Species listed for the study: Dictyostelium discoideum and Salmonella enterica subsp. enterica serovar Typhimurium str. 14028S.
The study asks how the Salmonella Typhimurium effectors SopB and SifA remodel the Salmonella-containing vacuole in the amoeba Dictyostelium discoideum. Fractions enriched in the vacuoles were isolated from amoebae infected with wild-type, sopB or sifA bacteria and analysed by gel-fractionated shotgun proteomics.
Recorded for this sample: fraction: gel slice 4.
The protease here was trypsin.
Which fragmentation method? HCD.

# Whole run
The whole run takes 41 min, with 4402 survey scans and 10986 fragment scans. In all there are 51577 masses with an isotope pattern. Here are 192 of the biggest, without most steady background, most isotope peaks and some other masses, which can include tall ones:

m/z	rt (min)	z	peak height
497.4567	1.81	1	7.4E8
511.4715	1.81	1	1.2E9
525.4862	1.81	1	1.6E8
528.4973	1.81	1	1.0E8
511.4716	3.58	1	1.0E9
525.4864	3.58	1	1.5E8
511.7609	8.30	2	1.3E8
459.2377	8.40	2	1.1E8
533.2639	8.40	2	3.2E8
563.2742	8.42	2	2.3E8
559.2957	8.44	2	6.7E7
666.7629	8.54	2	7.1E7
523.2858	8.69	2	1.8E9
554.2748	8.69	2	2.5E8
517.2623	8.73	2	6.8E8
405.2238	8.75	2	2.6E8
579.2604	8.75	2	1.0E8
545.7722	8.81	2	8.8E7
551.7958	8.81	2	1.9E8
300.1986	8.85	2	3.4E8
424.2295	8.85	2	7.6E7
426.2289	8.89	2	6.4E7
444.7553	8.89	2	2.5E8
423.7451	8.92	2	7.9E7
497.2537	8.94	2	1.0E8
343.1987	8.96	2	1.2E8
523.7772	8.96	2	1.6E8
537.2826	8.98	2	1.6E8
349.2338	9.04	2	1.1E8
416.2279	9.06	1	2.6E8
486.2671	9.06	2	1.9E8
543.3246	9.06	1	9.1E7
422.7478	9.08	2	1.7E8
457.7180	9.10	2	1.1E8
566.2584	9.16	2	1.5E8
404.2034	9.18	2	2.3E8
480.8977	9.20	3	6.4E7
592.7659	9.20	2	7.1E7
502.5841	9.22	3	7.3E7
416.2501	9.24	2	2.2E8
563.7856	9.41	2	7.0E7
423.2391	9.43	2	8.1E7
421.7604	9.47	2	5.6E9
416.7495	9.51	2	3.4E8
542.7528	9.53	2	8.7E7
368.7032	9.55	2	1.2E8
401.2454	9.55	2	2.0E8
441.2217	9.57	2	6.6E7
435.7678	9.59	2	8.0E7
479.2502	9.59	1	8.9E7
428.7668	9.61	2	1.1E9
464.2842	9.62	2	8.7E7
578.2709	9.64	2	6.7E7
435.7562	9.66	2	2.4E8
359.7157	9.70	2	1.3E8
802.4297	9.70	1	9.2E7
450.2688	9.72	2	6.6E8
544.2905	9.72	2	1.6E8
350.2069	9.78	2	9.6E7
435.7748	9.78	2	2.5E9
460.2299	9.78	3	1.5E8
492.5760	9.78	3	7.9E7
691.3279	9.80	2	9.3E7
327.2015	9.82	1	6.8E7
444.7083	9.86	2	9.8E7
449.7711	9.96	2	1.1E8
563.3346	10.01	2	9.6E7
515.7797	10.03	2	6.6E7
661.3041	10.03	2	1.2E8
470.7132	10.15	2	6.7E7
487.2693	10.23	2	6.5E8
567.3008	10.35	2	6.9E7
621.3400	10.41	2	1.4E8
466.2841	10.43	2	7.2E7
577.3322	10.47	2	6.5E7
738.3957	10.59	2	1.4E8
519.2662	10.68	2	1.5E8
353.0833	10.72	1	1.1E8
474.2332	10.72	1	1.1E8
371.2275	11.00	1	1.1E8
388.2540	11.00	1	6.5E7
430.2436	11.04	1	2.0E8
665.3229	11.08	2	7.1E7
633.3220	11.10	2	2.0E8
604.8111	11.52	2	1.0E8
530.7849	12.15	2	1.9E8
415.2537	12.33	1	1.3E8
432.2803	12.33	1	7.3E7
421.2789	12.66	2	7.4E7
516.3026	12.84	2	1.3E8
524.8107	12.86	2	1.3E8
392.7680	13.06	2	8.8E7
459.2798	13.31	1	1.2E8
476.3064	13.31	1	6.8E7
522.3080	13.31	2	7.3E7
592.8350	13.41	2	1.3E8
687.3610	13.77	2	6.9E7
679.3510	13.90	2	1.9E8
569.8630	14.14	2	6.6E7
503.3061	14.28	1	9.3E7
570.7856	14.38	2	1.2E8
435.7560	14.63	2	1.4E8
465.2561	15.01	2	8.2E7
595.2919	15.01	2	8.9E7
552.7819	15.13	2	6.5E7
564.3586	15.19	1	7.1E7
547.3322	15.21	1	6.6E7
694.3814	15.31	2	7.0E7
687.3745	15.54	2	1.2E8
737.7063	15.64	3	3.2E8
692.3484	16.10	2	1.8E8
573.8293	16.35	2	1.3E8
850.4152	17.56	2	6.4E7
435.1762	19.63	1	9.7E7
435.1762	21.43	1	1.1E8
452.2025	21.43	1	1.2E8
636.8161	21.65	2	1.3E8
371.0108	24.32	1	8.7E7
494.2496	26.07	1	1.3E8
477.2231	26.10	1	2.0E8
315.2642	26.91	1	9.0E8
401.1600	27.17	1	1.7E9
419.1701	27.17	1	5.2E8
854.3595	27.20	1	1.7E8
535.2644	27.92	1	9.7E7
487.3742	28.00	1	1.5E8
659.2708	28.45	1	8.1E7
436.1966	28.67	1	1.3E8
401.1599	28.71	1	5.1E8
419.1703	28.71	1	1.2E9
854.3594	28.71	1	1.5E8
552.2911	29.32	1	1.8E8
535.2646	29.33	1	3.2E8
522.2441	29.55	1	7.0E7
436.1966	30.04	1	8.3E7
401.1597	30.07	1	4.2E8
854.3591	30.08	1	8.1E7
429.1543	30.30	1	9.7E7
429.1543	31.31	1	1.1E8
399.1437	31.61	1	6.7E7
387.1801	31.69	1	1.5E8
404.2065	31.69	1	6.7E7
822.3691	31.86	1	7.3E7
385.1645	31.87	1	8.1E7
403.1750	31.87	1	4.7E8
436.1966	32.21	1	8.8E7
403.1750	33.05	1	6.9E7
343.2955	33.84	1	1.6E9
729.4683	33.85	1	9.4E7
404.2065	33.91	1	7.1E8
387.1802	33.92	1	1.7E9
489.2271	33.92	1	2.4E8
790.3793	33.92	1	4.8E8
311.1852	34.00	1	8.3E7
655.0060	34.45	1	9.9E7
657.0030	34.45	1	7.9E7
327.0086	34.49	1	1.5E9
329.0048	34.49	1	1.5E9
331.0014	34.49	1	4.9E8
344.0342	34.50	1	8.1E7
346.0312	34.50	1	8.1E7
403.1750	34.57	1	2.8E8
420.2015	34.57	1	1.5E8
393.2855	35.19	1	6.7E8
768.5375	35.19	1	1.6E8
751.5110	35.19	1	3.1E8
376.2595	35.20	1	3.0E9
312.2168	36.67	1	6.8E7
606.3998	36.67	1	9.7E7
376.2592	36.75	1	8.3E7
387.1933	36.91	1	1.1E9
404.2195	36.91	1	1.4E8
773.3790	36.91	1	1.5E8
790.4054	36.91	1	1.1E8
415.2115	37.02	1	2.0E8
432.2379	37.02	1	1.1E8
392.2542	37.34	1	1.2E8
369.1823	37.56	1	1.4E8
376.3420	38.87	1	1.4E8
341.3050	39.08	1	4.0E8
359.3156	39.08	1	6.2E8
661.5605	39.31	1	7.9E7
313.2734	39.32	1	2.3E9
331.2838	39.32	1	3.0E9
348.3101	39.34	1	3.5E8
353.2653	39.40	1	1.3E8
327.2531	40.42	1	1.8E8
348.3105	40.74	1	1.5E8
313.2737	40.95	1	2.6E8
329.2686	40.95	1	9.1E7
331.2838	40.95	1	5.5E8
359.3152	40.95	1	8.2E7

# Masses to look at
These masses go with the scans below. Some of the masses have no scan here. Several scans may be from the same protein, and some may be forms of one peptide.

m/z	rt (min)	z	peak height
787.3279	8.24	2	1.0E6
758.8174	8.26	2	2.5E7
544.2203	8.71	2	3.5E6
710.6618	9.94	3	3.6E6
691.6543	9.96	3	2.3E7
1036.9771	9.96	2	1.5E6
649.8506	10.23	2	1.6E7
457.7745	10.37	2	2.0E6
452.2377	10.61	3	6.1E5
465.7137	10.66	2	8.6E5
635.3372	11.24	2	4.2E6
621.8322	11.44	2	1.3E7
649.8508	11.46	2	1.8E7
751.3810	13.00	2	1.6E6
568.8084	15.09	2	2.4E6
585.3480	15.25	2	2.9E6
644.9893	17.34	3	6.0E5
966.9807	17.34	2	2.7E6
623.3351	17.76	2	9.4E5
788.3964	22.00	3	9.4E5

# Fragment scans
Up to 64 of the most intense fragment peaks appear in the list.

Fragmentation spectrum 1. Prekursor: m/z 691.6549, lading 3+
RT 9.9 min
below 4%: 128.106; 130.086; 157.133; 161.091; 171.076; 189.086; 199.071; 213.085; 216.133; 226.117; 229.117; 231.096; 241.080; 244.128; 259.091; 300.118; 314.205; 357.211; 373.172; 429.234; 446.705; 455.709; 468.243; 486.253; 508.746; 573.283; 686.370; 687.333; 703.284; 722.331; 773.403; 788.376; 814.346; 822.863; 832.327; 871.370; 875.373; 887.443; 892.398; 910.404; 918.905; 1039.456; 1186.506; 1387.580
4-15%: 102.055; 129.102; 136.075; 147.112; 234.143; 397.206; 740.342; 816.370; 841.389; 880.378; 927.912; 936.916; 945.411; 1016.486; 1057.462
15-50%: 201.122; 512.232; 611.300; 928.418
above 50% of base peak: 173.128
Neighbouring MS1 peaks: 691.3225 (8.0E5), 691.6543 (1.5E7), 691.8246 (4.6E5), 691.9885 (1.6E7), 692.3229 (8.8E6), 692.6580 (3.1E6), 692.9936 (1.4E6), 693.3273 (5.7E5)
Identified fragments:
  147.112 y1 +K
  234.143 y2 +S
  397.206 y3 +Y
  512.232 y4 +D
  611.300 y5 +V
  740.342 y6 +E
  841.389 y7 +T
  928.418 y8 +S
  1057.462 y9 +E
  1186.506 y10 +E
  1387.580 y12 +SN
  822.863 y14++ +KE
  880.378 y15++ +D
  936.916 y16++ +L
  201.122 b2 +SL
  314.205 b3 +L
  429.234 b4 +D
  686.370 b6 +KE
  773.403 b7 +S
  887.443 b8 +N
  1016.486 b9 +E
  508.746 b9++
  129.102 y1-H2O
  130.086 y1-NH3
  216.133 y2-H2O
  722.331 y6-H2O
  910.404 y8-H2O
  455.709 y8-H2O++
  1039.456 y9-H2O
  814.346 y14-NH3++
  871.370 y15-H2O++
  927.912 y16-H2O++
  173.128 a2
  161.091 int(ST-CO)
  171.076 int(ST-H2O)
  189.086 int(ST)
  213.085 int(TE-H2O)
  229.117 int(LD)
  231.096 int(TE)
  241.080 int(EE-H2O)
  244.128 int(DK)
  259.091 int(EE)
  357.211 int(LDK)
  373.172 int(DKE)
  486.253 int(LDKE)
  102.055 imm(E)
  136.075 imm(Y)
Possible peptides:
  SLLDKESNEESTEVDYSK, 0.99
Protein: ATP synthase F(1) complex catalytic subunit beta, mitochondrial (atp5f1b, Q55CS9)

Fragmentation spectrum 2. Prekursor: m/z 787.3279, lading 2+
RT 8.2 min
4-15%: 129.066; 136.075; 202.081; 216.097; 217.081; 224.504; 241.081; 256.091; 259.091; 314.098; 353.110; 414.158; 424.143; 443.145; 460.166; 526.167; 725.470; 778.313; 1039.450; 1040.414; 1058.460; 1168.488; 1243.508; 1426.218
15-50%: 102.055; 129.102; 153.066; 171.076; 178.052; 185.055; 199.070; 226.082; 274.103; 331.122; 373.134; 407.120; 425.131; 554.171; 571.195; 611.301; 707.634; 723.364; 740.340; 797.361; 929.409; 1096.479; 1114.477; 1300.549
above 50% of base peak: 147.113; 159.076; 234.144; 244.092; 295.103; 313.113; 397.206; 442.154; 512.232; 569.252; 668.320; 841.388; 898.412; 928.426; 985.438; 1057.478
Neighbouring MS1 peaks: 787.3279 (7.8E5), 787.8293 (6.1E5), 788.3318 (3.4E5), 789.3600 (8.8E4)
Identified fragments:
  147.113 y1 +K
  234.144 y2 +S
  397.206 y3 +Y
  569.252 y4 +D[Carbamidomethyl]
  668.320 y5 +V
  797.361 y6 +E
  898.412 y7 +T
  985.438 y8 +S
  1114.477 y9 +E
  1243.508 y10 +E
  217.081 b2 +ES
  331.122 b3 +N
  460.166 b4 +E
  129.102 y1-H2O
  1096.479 y9-H2O
  199.070 b2-H2O
  313.113 b3-H2O
  314.098 b3-NH3
  442.154 b4-H2O
  571.195 b5-H2O
  102.055 a1
  778.313 p-H2O++
  202.081 int(SN)
  216.097 int(NE-CO)
  226.082 int(NE-H2O)
  241.081 int(EE-H2O)
  244.092 int(NE)
  259.091 int(EE)
  373.134 int(NEE)
  136.075 imm(Y)
Possible peptides:
  ESNEESTEVD[Carbamidomethyl]YSK, 0.35
  ESNEESTE[Carbamidomethyl]VDYSK, 0.30
Positional isomers that this scan does not fully resolve.
Protein: ATP synthase F(1) complex catalytic subunit beta, mitochondrial (atp5f1b, Q55CS9), if the peptide is right

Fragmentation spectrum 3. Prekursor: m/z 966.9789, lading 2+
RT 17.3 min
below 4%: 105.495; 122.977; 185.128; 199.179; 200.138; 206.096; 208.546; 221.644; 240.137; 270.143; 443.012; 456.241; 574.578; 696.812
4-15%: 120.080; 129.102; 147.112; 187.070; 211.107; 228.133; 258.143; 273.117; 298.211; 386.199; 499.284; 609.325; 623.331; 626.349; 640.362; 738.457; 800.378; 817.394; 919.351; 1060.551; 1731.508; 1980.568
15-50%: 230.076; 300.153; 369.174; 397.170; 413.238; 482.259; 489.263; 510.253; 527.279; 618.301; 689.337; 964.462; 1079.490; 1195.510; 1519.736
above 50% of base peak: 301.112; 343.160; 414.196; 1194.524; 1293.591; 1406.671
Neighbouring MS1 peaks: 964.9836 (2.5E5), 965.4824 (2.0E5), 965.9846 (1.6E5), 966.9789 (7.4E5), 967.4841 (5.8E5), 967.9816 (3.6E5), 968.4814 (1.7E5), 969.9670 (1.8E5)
Identified fragments:
  147.112 y1 +K
  489.263 y4 +NVE
  618.301 y5 +E
  689.337 y6 +A
  817.394 y7 +Q
  964.462 y8 +F
  1079.490 y9 +D
  1194.524 y10 +D
  1293.591 y11 +V
  1406.671 y12 +I
  1519.736 y13 +L
  228.133 b2 +IN
  343.160 b3 +D
  414.196 b4 +A
  527.279 b5 +L
  640.362 b6 +I
  129.102 y1-H2O
  258.143 y2-H2O
  800.378 y7-NH3
  211.107 b2-NH3
  397.170 b4-NH3
  510.253 b5-NH3
  623.331 b6-NH3
  200.138 a2
  386.199 a4
  499.284 a5
  185.128 int(AL)
  187.070 int(DA)
  230.076 int(ND)
  298.211 int(ALI)
  300.153 int(DAL)
  301.112 int(NDA)
  413.238 int(DALI)
  120.080 imm(F)
Possible peptides:
  INDALIVDDFQAENVEK, 0.99
Protein: ATP synthase F(1) complex catalytic subunit beta, mitochondrial (atp5f1b, Q55CS9)

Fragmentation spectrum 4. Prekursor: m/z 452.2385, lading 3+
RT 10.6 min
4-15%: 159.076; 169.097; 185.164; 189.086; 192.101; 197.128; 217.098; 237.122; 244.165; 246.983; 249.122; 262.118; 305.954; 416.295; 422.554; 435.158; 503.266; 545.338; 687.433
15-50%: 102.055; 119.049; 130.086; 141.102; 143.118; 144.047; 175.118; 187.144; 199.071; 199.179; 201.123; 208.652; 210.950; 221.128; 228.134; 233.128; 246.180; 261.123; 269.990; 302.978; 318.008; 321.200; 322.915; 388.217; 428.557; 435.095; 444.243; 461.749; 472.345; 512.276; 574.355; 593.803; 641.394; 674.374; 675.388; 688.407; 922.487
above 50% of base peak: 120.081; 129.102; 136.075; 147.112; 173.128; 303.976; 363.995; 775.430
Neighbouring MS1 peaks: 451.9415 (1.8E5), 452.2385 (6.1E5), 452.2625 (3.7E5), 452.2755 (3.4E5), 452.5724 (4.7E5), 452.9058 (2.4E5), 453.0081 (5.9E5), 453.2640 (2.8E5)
Identified fragments:
  175.118 y1 +R
  416.295 y3 +LK
  208.652 y3++
  545.338 y4 +E
  674.374 y5 +E
  775.430 y6 +T
  388.217 y6++
  922.487 y7 +F
  461.749 y7++
  512.276 y8++ +T
  593.803 y9++ +Y
  428.557 y10+++ +P
  169.097 b2 +AP
  503.266 y8-H2O++
  141.102 a2
  102.055 imm(E)
  120.081 imm(F)
  136.075 imm(Y)
Possible peptides:
  APYTFTEELKR, 0.99
Protein: Protein pirA (pirA, Q6UK63)

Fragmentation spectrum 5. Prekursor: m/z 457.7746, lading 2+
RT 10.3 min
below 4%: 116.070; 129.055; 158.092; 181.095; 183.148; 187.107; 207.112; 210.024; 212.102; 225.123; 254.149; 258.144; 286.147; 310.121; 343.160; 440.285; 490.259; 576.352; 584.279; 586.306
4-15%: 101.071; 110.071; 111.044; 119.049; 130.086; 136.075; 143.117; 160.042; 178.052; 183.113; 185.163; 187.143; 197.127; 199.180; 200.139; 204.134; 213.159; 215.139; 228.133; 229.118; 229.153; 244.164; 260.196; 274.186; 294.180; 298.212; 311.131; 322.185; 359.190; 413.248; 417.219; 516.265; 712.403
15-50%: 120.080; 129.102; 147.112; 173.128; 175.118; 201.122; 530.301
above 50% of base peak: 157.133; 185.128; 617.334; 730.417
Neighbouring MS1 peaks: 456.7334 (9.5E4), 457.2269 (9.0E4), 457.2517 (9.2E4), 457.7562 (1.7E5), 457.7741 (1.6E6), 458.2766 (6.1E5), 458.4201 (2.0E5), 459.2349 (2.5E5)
Identified fragments:
  175.118 y1 +R
  417.219 y3 +NQ
  530.301 y4 +L
  617.334 y5 +S
  730.417 y6 +L
  185.128 b2 +AL
  298.212 b3 +L
  158.092 y1-NH3
  286.147 y2-NH3
  712.403 y6-H2O
  413.248 y7-H2O++
  157.133 a2
  173.128 int(LS-CO)
  183.113 int(LS-H2O)
  200.139 int(LN-CO)
  201.122 int(LS)
  228.133 int(LN)
  101.071 imm(Q)
Possible peptides:
  ALLSLNQR, 0.99
Protein: Protein pirA (pirA, Q6UK63)

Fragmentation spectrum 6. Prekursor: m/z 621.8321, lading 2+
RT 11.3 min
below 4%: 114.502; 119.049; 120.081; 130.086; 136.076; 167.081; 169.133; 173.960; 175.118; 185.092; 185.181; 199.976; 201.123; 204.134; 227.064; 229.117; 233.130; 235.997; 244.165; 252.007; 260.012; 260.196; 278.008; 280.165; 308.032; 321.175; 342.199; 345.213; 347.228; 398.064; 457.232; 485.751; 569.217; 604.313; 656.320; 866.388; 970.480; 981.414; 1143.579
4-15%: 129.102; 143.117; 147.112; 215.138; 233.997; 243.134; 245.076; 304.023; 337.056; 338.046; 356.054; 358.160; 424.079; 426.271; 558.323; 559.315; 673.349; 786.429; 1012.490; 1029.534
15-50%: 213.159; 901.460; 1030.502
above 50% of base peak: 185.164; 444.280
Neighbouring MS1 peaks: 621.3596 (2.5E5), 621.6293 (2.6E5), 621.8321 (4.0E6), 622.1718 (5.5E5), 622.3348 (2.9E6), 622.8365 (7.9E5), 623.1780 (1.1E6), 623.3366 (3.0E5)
Identified fragments:
  147.112 y1 +K
  260.196 y2 +L
  347.228 y3 +S
  444.280 y4 +P
  558.323 y5 +N
  673.349 y6 +N[Deamidated]
  786.429 y7 +L
  901.460 y8 +D
  1030.502 y9 +E
  1143.579 y10 +I
  213.159 b2 +VI
  342.199 b3 +E
  457.232 b4 +D
  129.102 y1-H2O
  130.086 y1-NH3
  426.271 y4-H2O
  656.320 y6-NH3
  1012.490 y9-H2O
  185.164 a2
  167.081 int(PS-H2O)
  185.092 int(PS)
  201.123 int(SL)
  215.138 int(IE-CO)
  227.064 int(ED-H2O)
  229.117 int(DL)
  243.134 int(IE)
  245.076 int(ED)
  358.160 int(IED)
Possible peptides:
  VIEDLN[Deamidated]NPSLK, 0.60
  VIEDLNN[Deamidated]PSLK, 0.40
Positional isomers that this scan does not fully resolve.
Protein: ATP synthase F(1) complex catalytic subunit beta, mitochondrial (atp5f1b, Q55CS9)

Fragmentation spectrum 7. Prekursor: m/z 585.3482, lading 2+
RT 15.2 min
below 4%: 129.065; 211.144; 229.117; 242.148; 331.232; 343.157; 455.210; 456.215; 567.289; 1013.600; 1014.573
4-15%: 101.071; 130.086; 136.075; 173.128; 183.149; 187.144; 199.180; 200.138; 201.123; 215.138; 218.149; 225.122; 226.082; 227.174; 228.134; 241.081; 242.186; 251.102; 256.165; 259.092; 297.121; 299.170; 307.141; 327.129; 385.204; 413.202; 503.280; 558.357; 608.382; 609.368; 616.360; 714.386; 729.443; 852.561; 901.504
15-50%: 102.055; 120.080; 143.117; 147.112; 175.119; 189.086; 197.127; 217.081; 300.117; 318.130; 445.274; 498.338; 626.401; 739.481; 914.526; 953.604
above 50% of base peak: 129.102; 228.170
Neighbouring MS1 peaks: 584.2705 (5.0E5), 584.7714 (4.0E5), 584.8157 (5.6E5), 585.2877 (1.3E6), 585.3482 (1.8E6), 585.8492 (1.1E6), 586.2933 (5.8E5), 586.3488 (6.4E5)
Identified fragments:
  175.119 y1 +R
  498.338 y4 +PIL
  626.401 y5 +Q
  739.481 y6 +L
  852.561 y7 +L
  953.604 y8 +T
  217.081 b2 +SE
  318.130 b3 +T
  609.368 y5-NH3
  300.117 b3-H2O
  413.202 b4-H2O
  189.086 a2
  101.071 imm(Q)
  102.055 imm(E)
Possible peptides:
  SETLLQPILR, 0.99
Protein: Protein pirA (pirA, Q6UK63)

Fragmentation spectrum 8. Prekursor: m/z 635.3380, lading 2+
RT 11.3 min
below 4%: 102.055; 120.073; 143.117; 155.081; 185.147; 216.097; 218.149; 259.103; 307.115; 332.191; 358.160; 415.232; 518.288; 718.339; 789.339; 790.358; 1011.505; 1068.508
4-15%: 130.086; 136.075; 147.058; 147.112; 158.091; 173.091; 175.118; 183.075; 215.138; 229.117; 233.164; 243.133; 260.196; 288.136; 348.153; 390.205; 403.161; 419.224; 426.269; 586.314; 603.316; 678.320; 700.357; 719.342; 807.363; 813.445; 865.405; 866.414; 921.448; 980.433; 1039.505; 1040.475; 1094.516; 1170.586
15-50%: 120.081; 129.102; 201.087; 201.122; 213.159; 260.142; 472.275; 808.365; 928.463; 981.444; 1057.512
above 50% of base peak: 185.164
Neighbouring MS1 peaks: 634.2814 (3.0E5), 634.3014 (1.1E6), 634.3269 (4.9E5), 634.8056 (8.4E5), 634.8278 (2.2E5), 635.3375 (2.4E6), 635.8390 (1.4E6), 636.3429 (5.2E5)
Identified fragments:
  147.112 y1 +K
  260.196 y2 +L
  472.275 y4 +PS[Formyl]
  586.314 y5 +N
  700.357 y6 +N
  813.445 y7 +L
  928.463 y8 +D
  1057.512 y9 +E
  1170.586 y10 +I
  213.159 b2 +VI
  129.102 y1-H2O
  130.086 y1-NH3
  1039.505 y9-H2O
  1040.475 y9-NH3
  185.164 a2
  201.122 int(DL-CO)
  215.138 int(IE-CO)
  229.117 int(DL)
  243.133 int(IE)
  358.160 int(IED)
  102.055 imm(E)
Possible peptides:
  VIEDLNNPS[Formyl]LK, 0.90
Protein: ATP synthase F(1) complex catalytic subunit beta, mitochondrial (atp5f1b, Q55CS9)

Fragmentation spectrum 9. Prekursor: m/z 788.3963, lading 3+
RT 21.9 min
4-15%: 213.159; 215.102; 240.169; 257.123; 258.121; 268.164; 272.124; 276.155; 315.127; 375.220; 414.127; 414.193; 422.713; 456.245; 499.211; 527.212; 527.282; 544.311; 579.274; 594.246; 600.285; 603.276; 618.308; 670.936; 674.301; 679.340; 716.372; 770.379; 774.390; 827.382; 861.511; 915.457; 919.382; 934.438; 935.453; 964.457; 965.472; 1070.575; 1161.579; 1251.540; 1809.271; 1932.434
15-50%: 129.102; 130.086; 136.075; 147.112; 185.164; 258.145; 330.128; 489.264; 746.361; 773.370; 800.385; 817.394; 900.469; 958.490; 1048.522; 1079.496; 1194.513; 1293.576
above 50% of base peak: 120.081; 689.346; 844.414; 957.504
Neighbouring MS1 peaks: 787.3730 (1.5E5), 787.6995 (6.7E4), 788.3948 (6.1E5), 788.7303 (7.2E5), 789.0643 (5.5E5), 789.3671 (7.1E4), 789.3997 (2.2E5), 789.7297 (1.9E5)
Against scan 3, the neutral mass is about 430.22 Da heavier. The peaks in common include that scan's y4, y5, y6, y7, y8, y9, y10 and y11. Moved by the same mass: scan 3's b3 to 773.370 (b6 here), b4 to 844.414 (b7 here), b5 to 957.504 (b8 here), b6 to 1070.575 (b9 here).
Identified fragments:
  147.112 y1 +K
  276.155 y2 +E
  375.220 y3 +V
  489.264 y4 +N
  618.308 y5 +E
  689.346 y6 +A
  817.394 y7 +Q
  964.457 y8 +F
  1079.496 y9 +D
  1194.513 y10 +D
  1293.576 y11 +V
  1048.522 y18++
  268.164 b2 +[Carbamidomethyl]-LP
  544.311 b4 +YI
  773.370 b6 +ND
  844.414 b7 +A
  957.504 b8 +L
  1070.575 b9 +I
  129.102 y1-H2O
  130.086 y1-NH3
  258.145 y2-H2O
  600.285 y5-H2O
  800.385 y7-NH3
  827.382 b7-NH3
  240.169 a2
  185.164 int(IV-CO)
  213.159 int(IV)
  215.102 int(VD)
  315.127 int(AEN)
  330.128 int(VDD)
  414.193 int(INDA)
  603.276 int(PYIND)
  120.081 imm(F)
  136.075 imm(Y)
Possible peptides:
  [Carbamidomethyl]-LPYINDALIVDDFQAENVEK, 0.65
Protein: ATP synthase F(1) complex catalytic subunit beta, mitochondrial (atp5f1b, Q55CS9), if the peptide is right

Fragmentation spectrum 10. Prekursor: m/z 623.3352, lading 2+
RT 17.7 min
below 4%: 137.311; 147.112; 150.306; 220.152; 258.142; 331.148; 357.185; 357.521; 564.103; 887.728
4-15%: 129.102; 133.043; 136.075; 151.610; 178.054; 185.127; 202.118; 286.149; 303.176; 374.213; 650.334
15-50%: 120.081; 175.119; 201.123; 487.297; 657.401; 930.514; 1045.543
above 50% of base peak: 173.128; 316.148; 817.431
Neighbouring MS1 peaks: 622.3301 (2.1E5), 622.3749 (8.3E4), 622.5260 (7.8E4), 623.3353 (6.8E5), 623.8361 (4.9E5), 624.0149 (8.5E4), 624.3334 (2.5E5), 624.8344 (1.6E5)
Identified fragments:
  175.119 y1 +R
  303.176 y2 +Q
  374.213 y3 +A
  487.297 y4 +L
  657.401 y6 +GL
  817.431 y7 +C[Carbamidomethyl]
  930.514 y8 +L
  1045.543 y9 +D
  201.123 b2 +SI
  316.148 b3 +D
  286.149 y2-NH3
  357.185 y3-NH3
  173.128 a2
  185.127 int(LA)
  133.043 imm(C(cam))
Possible peptides:
  SIDLC[Carbamidomethyl]GLLAQR, 0.99
Protein: Protein pirA (pirA, Q6UK63)

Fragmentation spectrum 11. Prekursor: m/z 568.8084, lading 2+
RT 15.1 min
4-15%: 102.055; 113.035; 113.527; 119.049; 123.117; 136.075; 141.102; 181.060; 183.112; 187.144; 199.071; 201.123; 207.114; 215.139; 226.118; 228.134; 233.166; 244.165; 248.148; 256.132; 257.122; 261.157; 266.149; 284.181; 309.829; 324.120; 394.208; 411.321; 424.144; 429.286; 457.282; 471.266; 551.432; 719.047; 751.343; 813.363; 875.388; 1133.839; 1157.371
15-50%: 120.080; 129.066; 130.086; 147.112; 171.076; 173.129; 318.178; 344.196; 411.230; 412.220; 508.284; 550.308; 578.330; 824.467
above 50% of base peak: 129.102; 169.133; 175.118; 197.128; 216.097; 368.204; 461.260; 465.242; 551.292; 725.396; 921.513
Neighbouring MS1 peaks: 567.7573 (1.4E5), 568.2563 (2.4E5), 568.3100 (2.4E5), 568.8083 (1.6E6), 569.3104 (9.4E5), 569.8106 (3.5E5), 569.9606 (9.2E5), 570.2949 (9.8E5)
Identified fragments:
  147.112 y1 +K
  261.157 y2 +N
  318.178 y3 +G
  465.242 y4 +F
  578.330 y5 +L
  725.396 y6 +F
  824.467 y7 +V
  921.513 y8 +P
  461.260 y8++
  216.097 b2 +TN
  412.220 b4 +PV
  129.102 y1-H2O
  130.086 y1-NH3
  199.071 b2-NH3
  394.208 b4-H2O
  169.133 int(PV-CO)
  197.128 int(PV)
  344.196 int(PVF)
  457.282 int(PVFL)
  120.080 imm(F)
Possible peptides:
  TNPVFLFGNK, 0.99
Protein: Protein pirA (pirA, Q6UK63)

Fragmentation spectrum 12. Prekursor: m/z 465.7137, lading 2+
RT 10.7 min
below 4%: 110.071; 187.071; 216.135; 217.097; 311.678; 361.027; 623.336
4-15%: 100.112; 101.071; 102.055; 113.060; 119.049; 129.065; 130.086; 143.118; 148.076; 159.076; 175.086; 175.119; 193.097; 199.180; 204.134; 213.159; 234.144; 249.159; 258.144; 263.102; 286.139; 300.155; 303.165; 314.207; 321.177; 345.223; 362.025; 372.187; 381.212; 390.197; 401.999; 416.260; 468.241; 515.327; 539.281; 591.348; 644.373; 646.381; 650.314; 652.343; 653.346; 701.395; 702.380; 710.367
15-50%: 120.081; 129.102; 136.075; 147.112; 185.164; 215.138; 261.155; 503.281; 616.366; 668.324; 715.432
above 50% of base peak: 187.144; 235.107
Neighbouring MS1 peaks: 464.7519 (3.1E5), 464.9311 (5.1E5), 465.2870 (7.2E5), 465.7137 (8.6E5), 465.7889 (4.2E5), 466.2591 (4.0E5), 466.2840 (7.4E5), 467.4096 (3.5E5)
Identified fragments:
  147.112 y1 +K
  234.144 y2 +S
  321.177 y3 +S
  468.241 y4 +F
  539.281 y5 +A
  668.324 y6 +E
  263.102 b2 +DF
  129.102 y1-H2O
  130.086 y1-NH3
  216.135 y2-H2O
  303.165 y3-H2O
  650.314 y6-H2O
  235.107 a2
  102.055 imm(E)
  120.081 imm(F)
Possible peptides:
  DFEAFSSK, 0.99
Protein: Protein pirA (pirA, Q6UK63)

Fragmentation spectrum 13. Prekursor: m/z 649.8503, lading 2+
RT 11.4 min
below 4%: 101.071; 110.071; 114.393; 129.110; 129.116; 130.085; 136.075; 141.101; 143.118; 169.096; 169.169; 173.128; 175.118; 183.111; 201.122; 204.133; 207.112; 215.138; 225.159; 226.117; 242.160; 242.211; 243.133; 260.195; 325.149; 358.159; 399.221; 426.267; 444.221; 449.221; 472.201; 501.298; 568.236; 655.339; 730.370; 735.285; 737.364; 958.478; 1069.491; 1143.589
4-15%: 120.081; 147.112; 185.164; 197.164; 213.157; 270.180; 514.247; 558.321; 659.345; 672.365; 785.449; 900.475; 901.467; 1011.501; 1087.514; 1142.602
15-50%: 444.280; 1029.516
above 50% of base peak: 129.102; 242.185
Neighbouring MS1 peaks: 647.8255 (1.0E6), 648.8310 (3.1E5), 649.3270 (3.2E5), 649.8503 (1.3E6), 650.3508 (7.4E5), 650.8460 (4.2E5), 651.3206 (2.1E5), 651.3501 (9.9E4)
Identified fragments:
  147.112 y1 +K
  260.195 y2 +L
  444.280 y4 +PS
  558.321 y5 +N
  672.365 y6 +N
  785.449 y7 +L
  900.475 y8 +D
  1029.516 y9 +E
  1142.602 y10 +I
  270.180 b2 +[Carbamidomethyl]-VI
  399.221 b3 +E
  514.247 b4 +D
  130.085 y1-NH3
  426.267 y4-H2O
  655.339 y6-NH3
  1011.501 y9-H2O
  129.102 a1
  242.185 a2
  173.128 int(SL-CO)
  183.111 int(SL-H2O)
  201.122 int(SL)
  215.138 int(IE-CO)
  243.133 int(IE)
  358.159 int(IED)
  472.201 int(EDLN)
Possible peptides:
  [Carbamidomethyl]-VIEDLNNPSLK, 0.85
Protein: ATP synthase F(1) complex catalytic subunit beta, mitochondrial (atp5f1b, Q55CS9)

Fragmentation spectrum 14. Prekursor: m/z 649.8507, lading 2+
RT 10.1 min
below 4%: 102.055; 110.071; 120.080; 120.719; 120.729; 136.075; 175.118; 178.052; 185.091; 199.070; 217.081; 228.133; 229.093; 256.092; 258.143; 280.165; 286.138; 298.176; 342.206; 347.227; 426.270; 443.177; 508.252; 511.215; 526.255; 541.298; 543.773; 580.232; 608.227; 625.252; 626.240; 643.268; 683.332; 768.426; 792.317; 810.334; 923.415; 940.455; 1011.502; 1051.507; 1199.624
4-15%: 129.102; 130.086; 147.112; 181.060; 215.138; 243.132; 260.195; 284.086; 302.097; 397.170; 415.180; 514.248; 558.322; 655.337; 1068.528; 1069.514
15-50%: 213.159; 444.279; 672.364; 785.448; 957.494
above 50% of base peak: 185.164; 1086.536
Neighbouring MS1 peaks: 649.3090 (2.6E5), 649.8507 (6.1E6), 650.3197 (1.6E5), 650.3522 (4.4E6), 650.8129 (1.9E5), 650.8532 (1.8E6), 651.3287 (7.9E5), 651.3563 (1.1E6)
Same precursor as scan 13. A modification may sit on another residue here, which would move the fragments between the two sites. Shared peaks include scan 13's b4, y1, y2, y4, y5, y6 and y7.
Identified fragments:
  147.112 y1 +K
  260.195 y2 +L
  347.227 y3 +S
  444.279 y4 +P
  558.322 y5 +N
  672.364 y6 +N
  785.448 y7 +L
  957.494 y8 +D[Carbamidomethyl]
  1086.536 y9 +E
  543.773 y9++
  1199.624 y10 +I
  213.159 b2 +VI
  514.248 b4 +ED[Carbamidomethyl]
  129.102 y1-H2O
  130.086 y1-NH3
  426.270 y4-H2O
  541.298 y5-NH3
  655.337 y6-NH3
  768.426 y7-NH3
  1068.528 y9-H2O
  1069.514 y9-NH3
  185.164 a2
  185.091 int(PS)
  215.138 int(IE-CO)
  228.133 int(LN)
  229.093 int(NN)
  243.132 int(IE)
  258.143 int(D[Carbamidomethyl]L-CO)
  280.165 int(PSL-H2O)
  284.086 int(ED[Carbamidomethyl]-H2O)
  286.138 int(D[Carbamidomethyl]L)
  298.176 int(PSL)
  302.097 int(ED[Carbamidomethyl])
  397.170 int(IED[Carbamidomethyl]-H2O)
  415.180 int(IED[Carbamidomethyl])
  102.055 imm(E)
Possible peptides:
  VIED[Carbamidomethyl]LNNPSLK, 0.90
Protein: ATP synthase F(1) complex catalytic subunit beta, mitochondrial (atp5f1b, Q55CS9)

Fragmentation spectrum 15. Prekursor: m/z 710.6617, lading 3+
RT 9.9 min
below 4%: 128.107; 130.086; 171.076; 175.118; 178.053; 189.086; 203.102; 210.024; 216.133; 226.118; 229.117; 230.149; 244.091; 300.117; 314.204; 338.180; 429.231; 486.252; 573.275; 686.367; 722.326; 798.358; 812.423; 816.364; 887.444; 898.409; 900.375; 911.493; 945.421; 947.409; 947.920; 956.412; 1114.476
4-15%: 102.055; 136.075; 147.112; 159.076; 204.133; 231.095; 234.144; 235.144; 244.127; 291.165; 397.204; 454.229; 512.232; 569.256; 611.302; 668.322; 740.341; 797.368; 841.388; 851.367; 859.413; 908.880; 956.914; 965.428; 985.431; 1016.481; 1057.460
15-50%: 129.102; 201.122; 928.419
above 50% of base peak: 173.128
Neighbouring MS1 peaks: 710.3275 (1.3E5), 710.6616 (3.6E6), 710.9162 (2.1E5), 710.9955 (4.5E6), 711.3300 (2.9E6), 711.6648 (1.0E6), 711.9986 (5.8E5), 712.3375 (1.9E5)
Compared with scan 1, the neutral mass is about 57.02 Da heavier. Recurring here: scan 1's y1, y2, y3, y4, y5, y6, y7 and y8. Moved by the same mass, divided by the ion's charge: that scan's y9 to 1114.476, y14++ to 851.367, y15++ to 908.880, y16++ to 965.428.
Identified fragments:
  147.112 y1 +K
  234.144 y2 +S
  397.204 y3 +Y
  512.232 y4 +D
  611.302 y5 +V
  740.341 y6 +E
  841.388 y7 +T
  928.419 y8 +S
  1114.476 y9 +E[Carbamidomethyl]
  851.367 y14++
  908.880 y15++ +D
  965.428 y16++ +L
  201.122 b2 +SL
  314.204 b3 +L
  429.231 b4 +D
  686.367 b6 +KE
  887.444 b8 +SN
  1016.481 b9 +E
  129.102 y1-H2O
  130.086 y1-NH3
  216.133 y2-H2O
  722.326 y6-H2O
  900.375 y15-NH3++
  956.412 y16-H2O++
  956.914 y16-NH3++
  173.128 a2
  171.076 int(ST-H2O)
  189.086 int(ST)
  203.102 int(TE-CO)
  229.117 int(LD)
  231.095 int(TE)
  244.091 int(NE)
  244.127 int(DK)
  486.252 int(LDKE)
  102.055 imm(E)
  136.075 imm(Y)
Possible peptides:
  SLLDKESNEE[Carbamidomethyl]STEVDYSK, 0.60
  SLLDKESNE[Carbamidomethyl]ESTEVDYSK, 0.10
Positional isomers that this scan does not fully resolve.
Protein: ATP synthase F(1) complex catalytic subunit beta, mitochondrial (atp5f1b, Q55CS9), if the peptide is right

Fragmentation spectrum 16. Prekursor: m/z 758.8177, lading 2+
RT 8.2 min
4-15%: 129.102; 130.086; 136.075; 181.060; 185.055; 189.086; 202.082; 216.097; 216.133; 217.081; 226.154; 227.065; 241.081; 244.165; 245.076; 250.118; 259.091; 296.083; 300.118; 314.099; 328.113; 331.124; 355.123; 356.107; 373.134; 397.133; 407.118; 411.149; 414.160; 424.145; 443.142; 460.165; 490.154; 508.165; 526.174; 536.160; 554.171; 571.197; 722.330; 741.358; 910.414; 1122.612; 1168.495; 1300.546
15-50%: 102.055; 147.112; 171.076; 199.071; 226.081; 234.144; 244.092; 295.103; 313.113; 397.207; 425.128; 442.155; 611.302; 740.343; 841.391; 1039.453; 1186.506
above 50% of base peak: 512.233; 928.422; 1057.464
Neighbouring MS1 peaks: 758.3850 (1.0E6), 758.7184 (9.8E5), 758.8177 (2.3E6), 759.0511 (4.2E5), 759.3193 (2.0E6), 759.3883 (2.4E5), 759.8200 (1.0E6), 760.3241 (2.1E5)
Against scan 1, this peptide measures about 556.32 Da lighter. The peaks in common include that scan's y3, y4, y5, y6, y7, y8, y9 and y10. Moved by the same mass: that scan's b7 to 217.081 (b2 here), b8 to 331.124 (b3 here), b9 to 460.165 (b4 here).
Identified fragments:
  147.112 y1 +K
  234.144 y2 +S
  397.207 y3 +Y
  512.233 y4 +D
  611.302 y5 +V
  740.343 y6 +E
  841.391 y7 +T
  928.422 y8 +S
  1057.464 y9 +E
  1186.506 y10 +E
  1300.546 y11 +N
  217.081 b2 +ES
  331.124 b3 +N
  460.165 b4 +E
  129.102 y1-H2O
  130.086 y1-NH3
  216.133 y2-H2O
  722.330 y6-H2O
  910.414 y8-H2O
  1039.453 y9-H2O
  1168.495 y10-H2O
  199.071 b2-H2O
  313.113 b3-H2O
  314.099 b3-NH3
  442.155 b4-H2O
  443.142 b4-NH3
  571.197 b5-H2O
  102.055 a1
  189.086 a2
  202.082 int(SN)
  216.097 int(NE-CO)
  226.081 int(NE-H2O)
  241.081 int(EE-H2O)
  244.092 int(NE)
  259.091 int(EE)
  355.123 int(NEE-H2O)
  373.134 int(NEE)
  136.075 imm(Y)
Possible peptides:
  ESNEESTEVDYSK, 0.99
Protein: ATP synthase F(1) complex catalytic subunit beta, mitochondrial (atp5f1b, Q55CS9)

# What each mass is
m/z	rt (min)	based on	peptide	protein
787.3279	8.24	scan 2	ESNEESTEVD[Carbamidomethyl]YSK (only a guess)	atp5f1b, if the peptide is right
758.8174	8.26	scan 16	ESNEESTEVDYSK	atp5f1b
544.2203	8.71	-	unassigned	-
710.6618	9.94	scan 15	SLLDKESNEE[Carbamidomethyl]STEVDYSK (uncertain)	atp5f1b, if the peptide is right
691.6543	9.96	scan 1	SLLDKESNEESTEVDYSK	atp5f1b
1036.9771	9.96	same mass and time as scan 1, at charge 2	SLLDKESNEESTEVDYSK	atp5f1b
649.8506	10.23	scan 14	VIED[Carbamidomethyl]LNNPSLK	atp5f1b
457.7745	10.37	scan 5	ALLSLNQR	pirA
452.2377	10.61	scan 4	APYTFTEELKR	pirA
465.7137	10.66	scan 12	DFEAFSSK	pirA
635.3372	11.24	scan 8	VIEDLNNPS[Formyl]LK	atp5f1b
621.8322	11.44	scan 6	VIEDLN[Deamidated]NPSLK (site uncertain)	atp5f1b
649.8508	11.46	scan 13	[Carbamidomethyl]-VIEDLNNPSLK	atp5f1b
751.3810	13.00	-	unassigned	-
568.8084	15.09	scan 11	TNPVFLFGNK	pirA
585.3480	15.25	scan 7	SETLLQPILR	pirA
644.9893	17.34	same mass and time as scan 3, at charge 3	INDALIVDDFQAENVEK	atp5f1b
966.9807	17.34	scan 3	INDALIVDDFQAENVEK	atp5f1b
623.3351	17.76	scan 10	SIDLC[Carbamidomethyl]GLLAQR	pirA
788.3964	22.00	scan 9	[Carbamidomethyl]-LPYINDALIVDDFQAENVEK (uncertain)	atp5f1b, if the peptide is right

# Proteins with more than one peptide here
- Scans 1, 3, 6, 8, 13, 14 and 16: 4 peptides of ATP synthase F(1) complex catalytic subunit beta, mitochondrial (atp5f1b, Q55CS9). These scans cover residues 58-75 and 103-130 of its 651 residues. Scans 2, 9 and 15 may belong here too.
- Scans 4, 5, 7, 10, 11 and 12: 6 peptides of Protein pirA (pirA, Q6UK63). These scans cover residues 468-477, 584-591, 669-676, 753-763, 861-871 and 877-886 of its 1336 residues.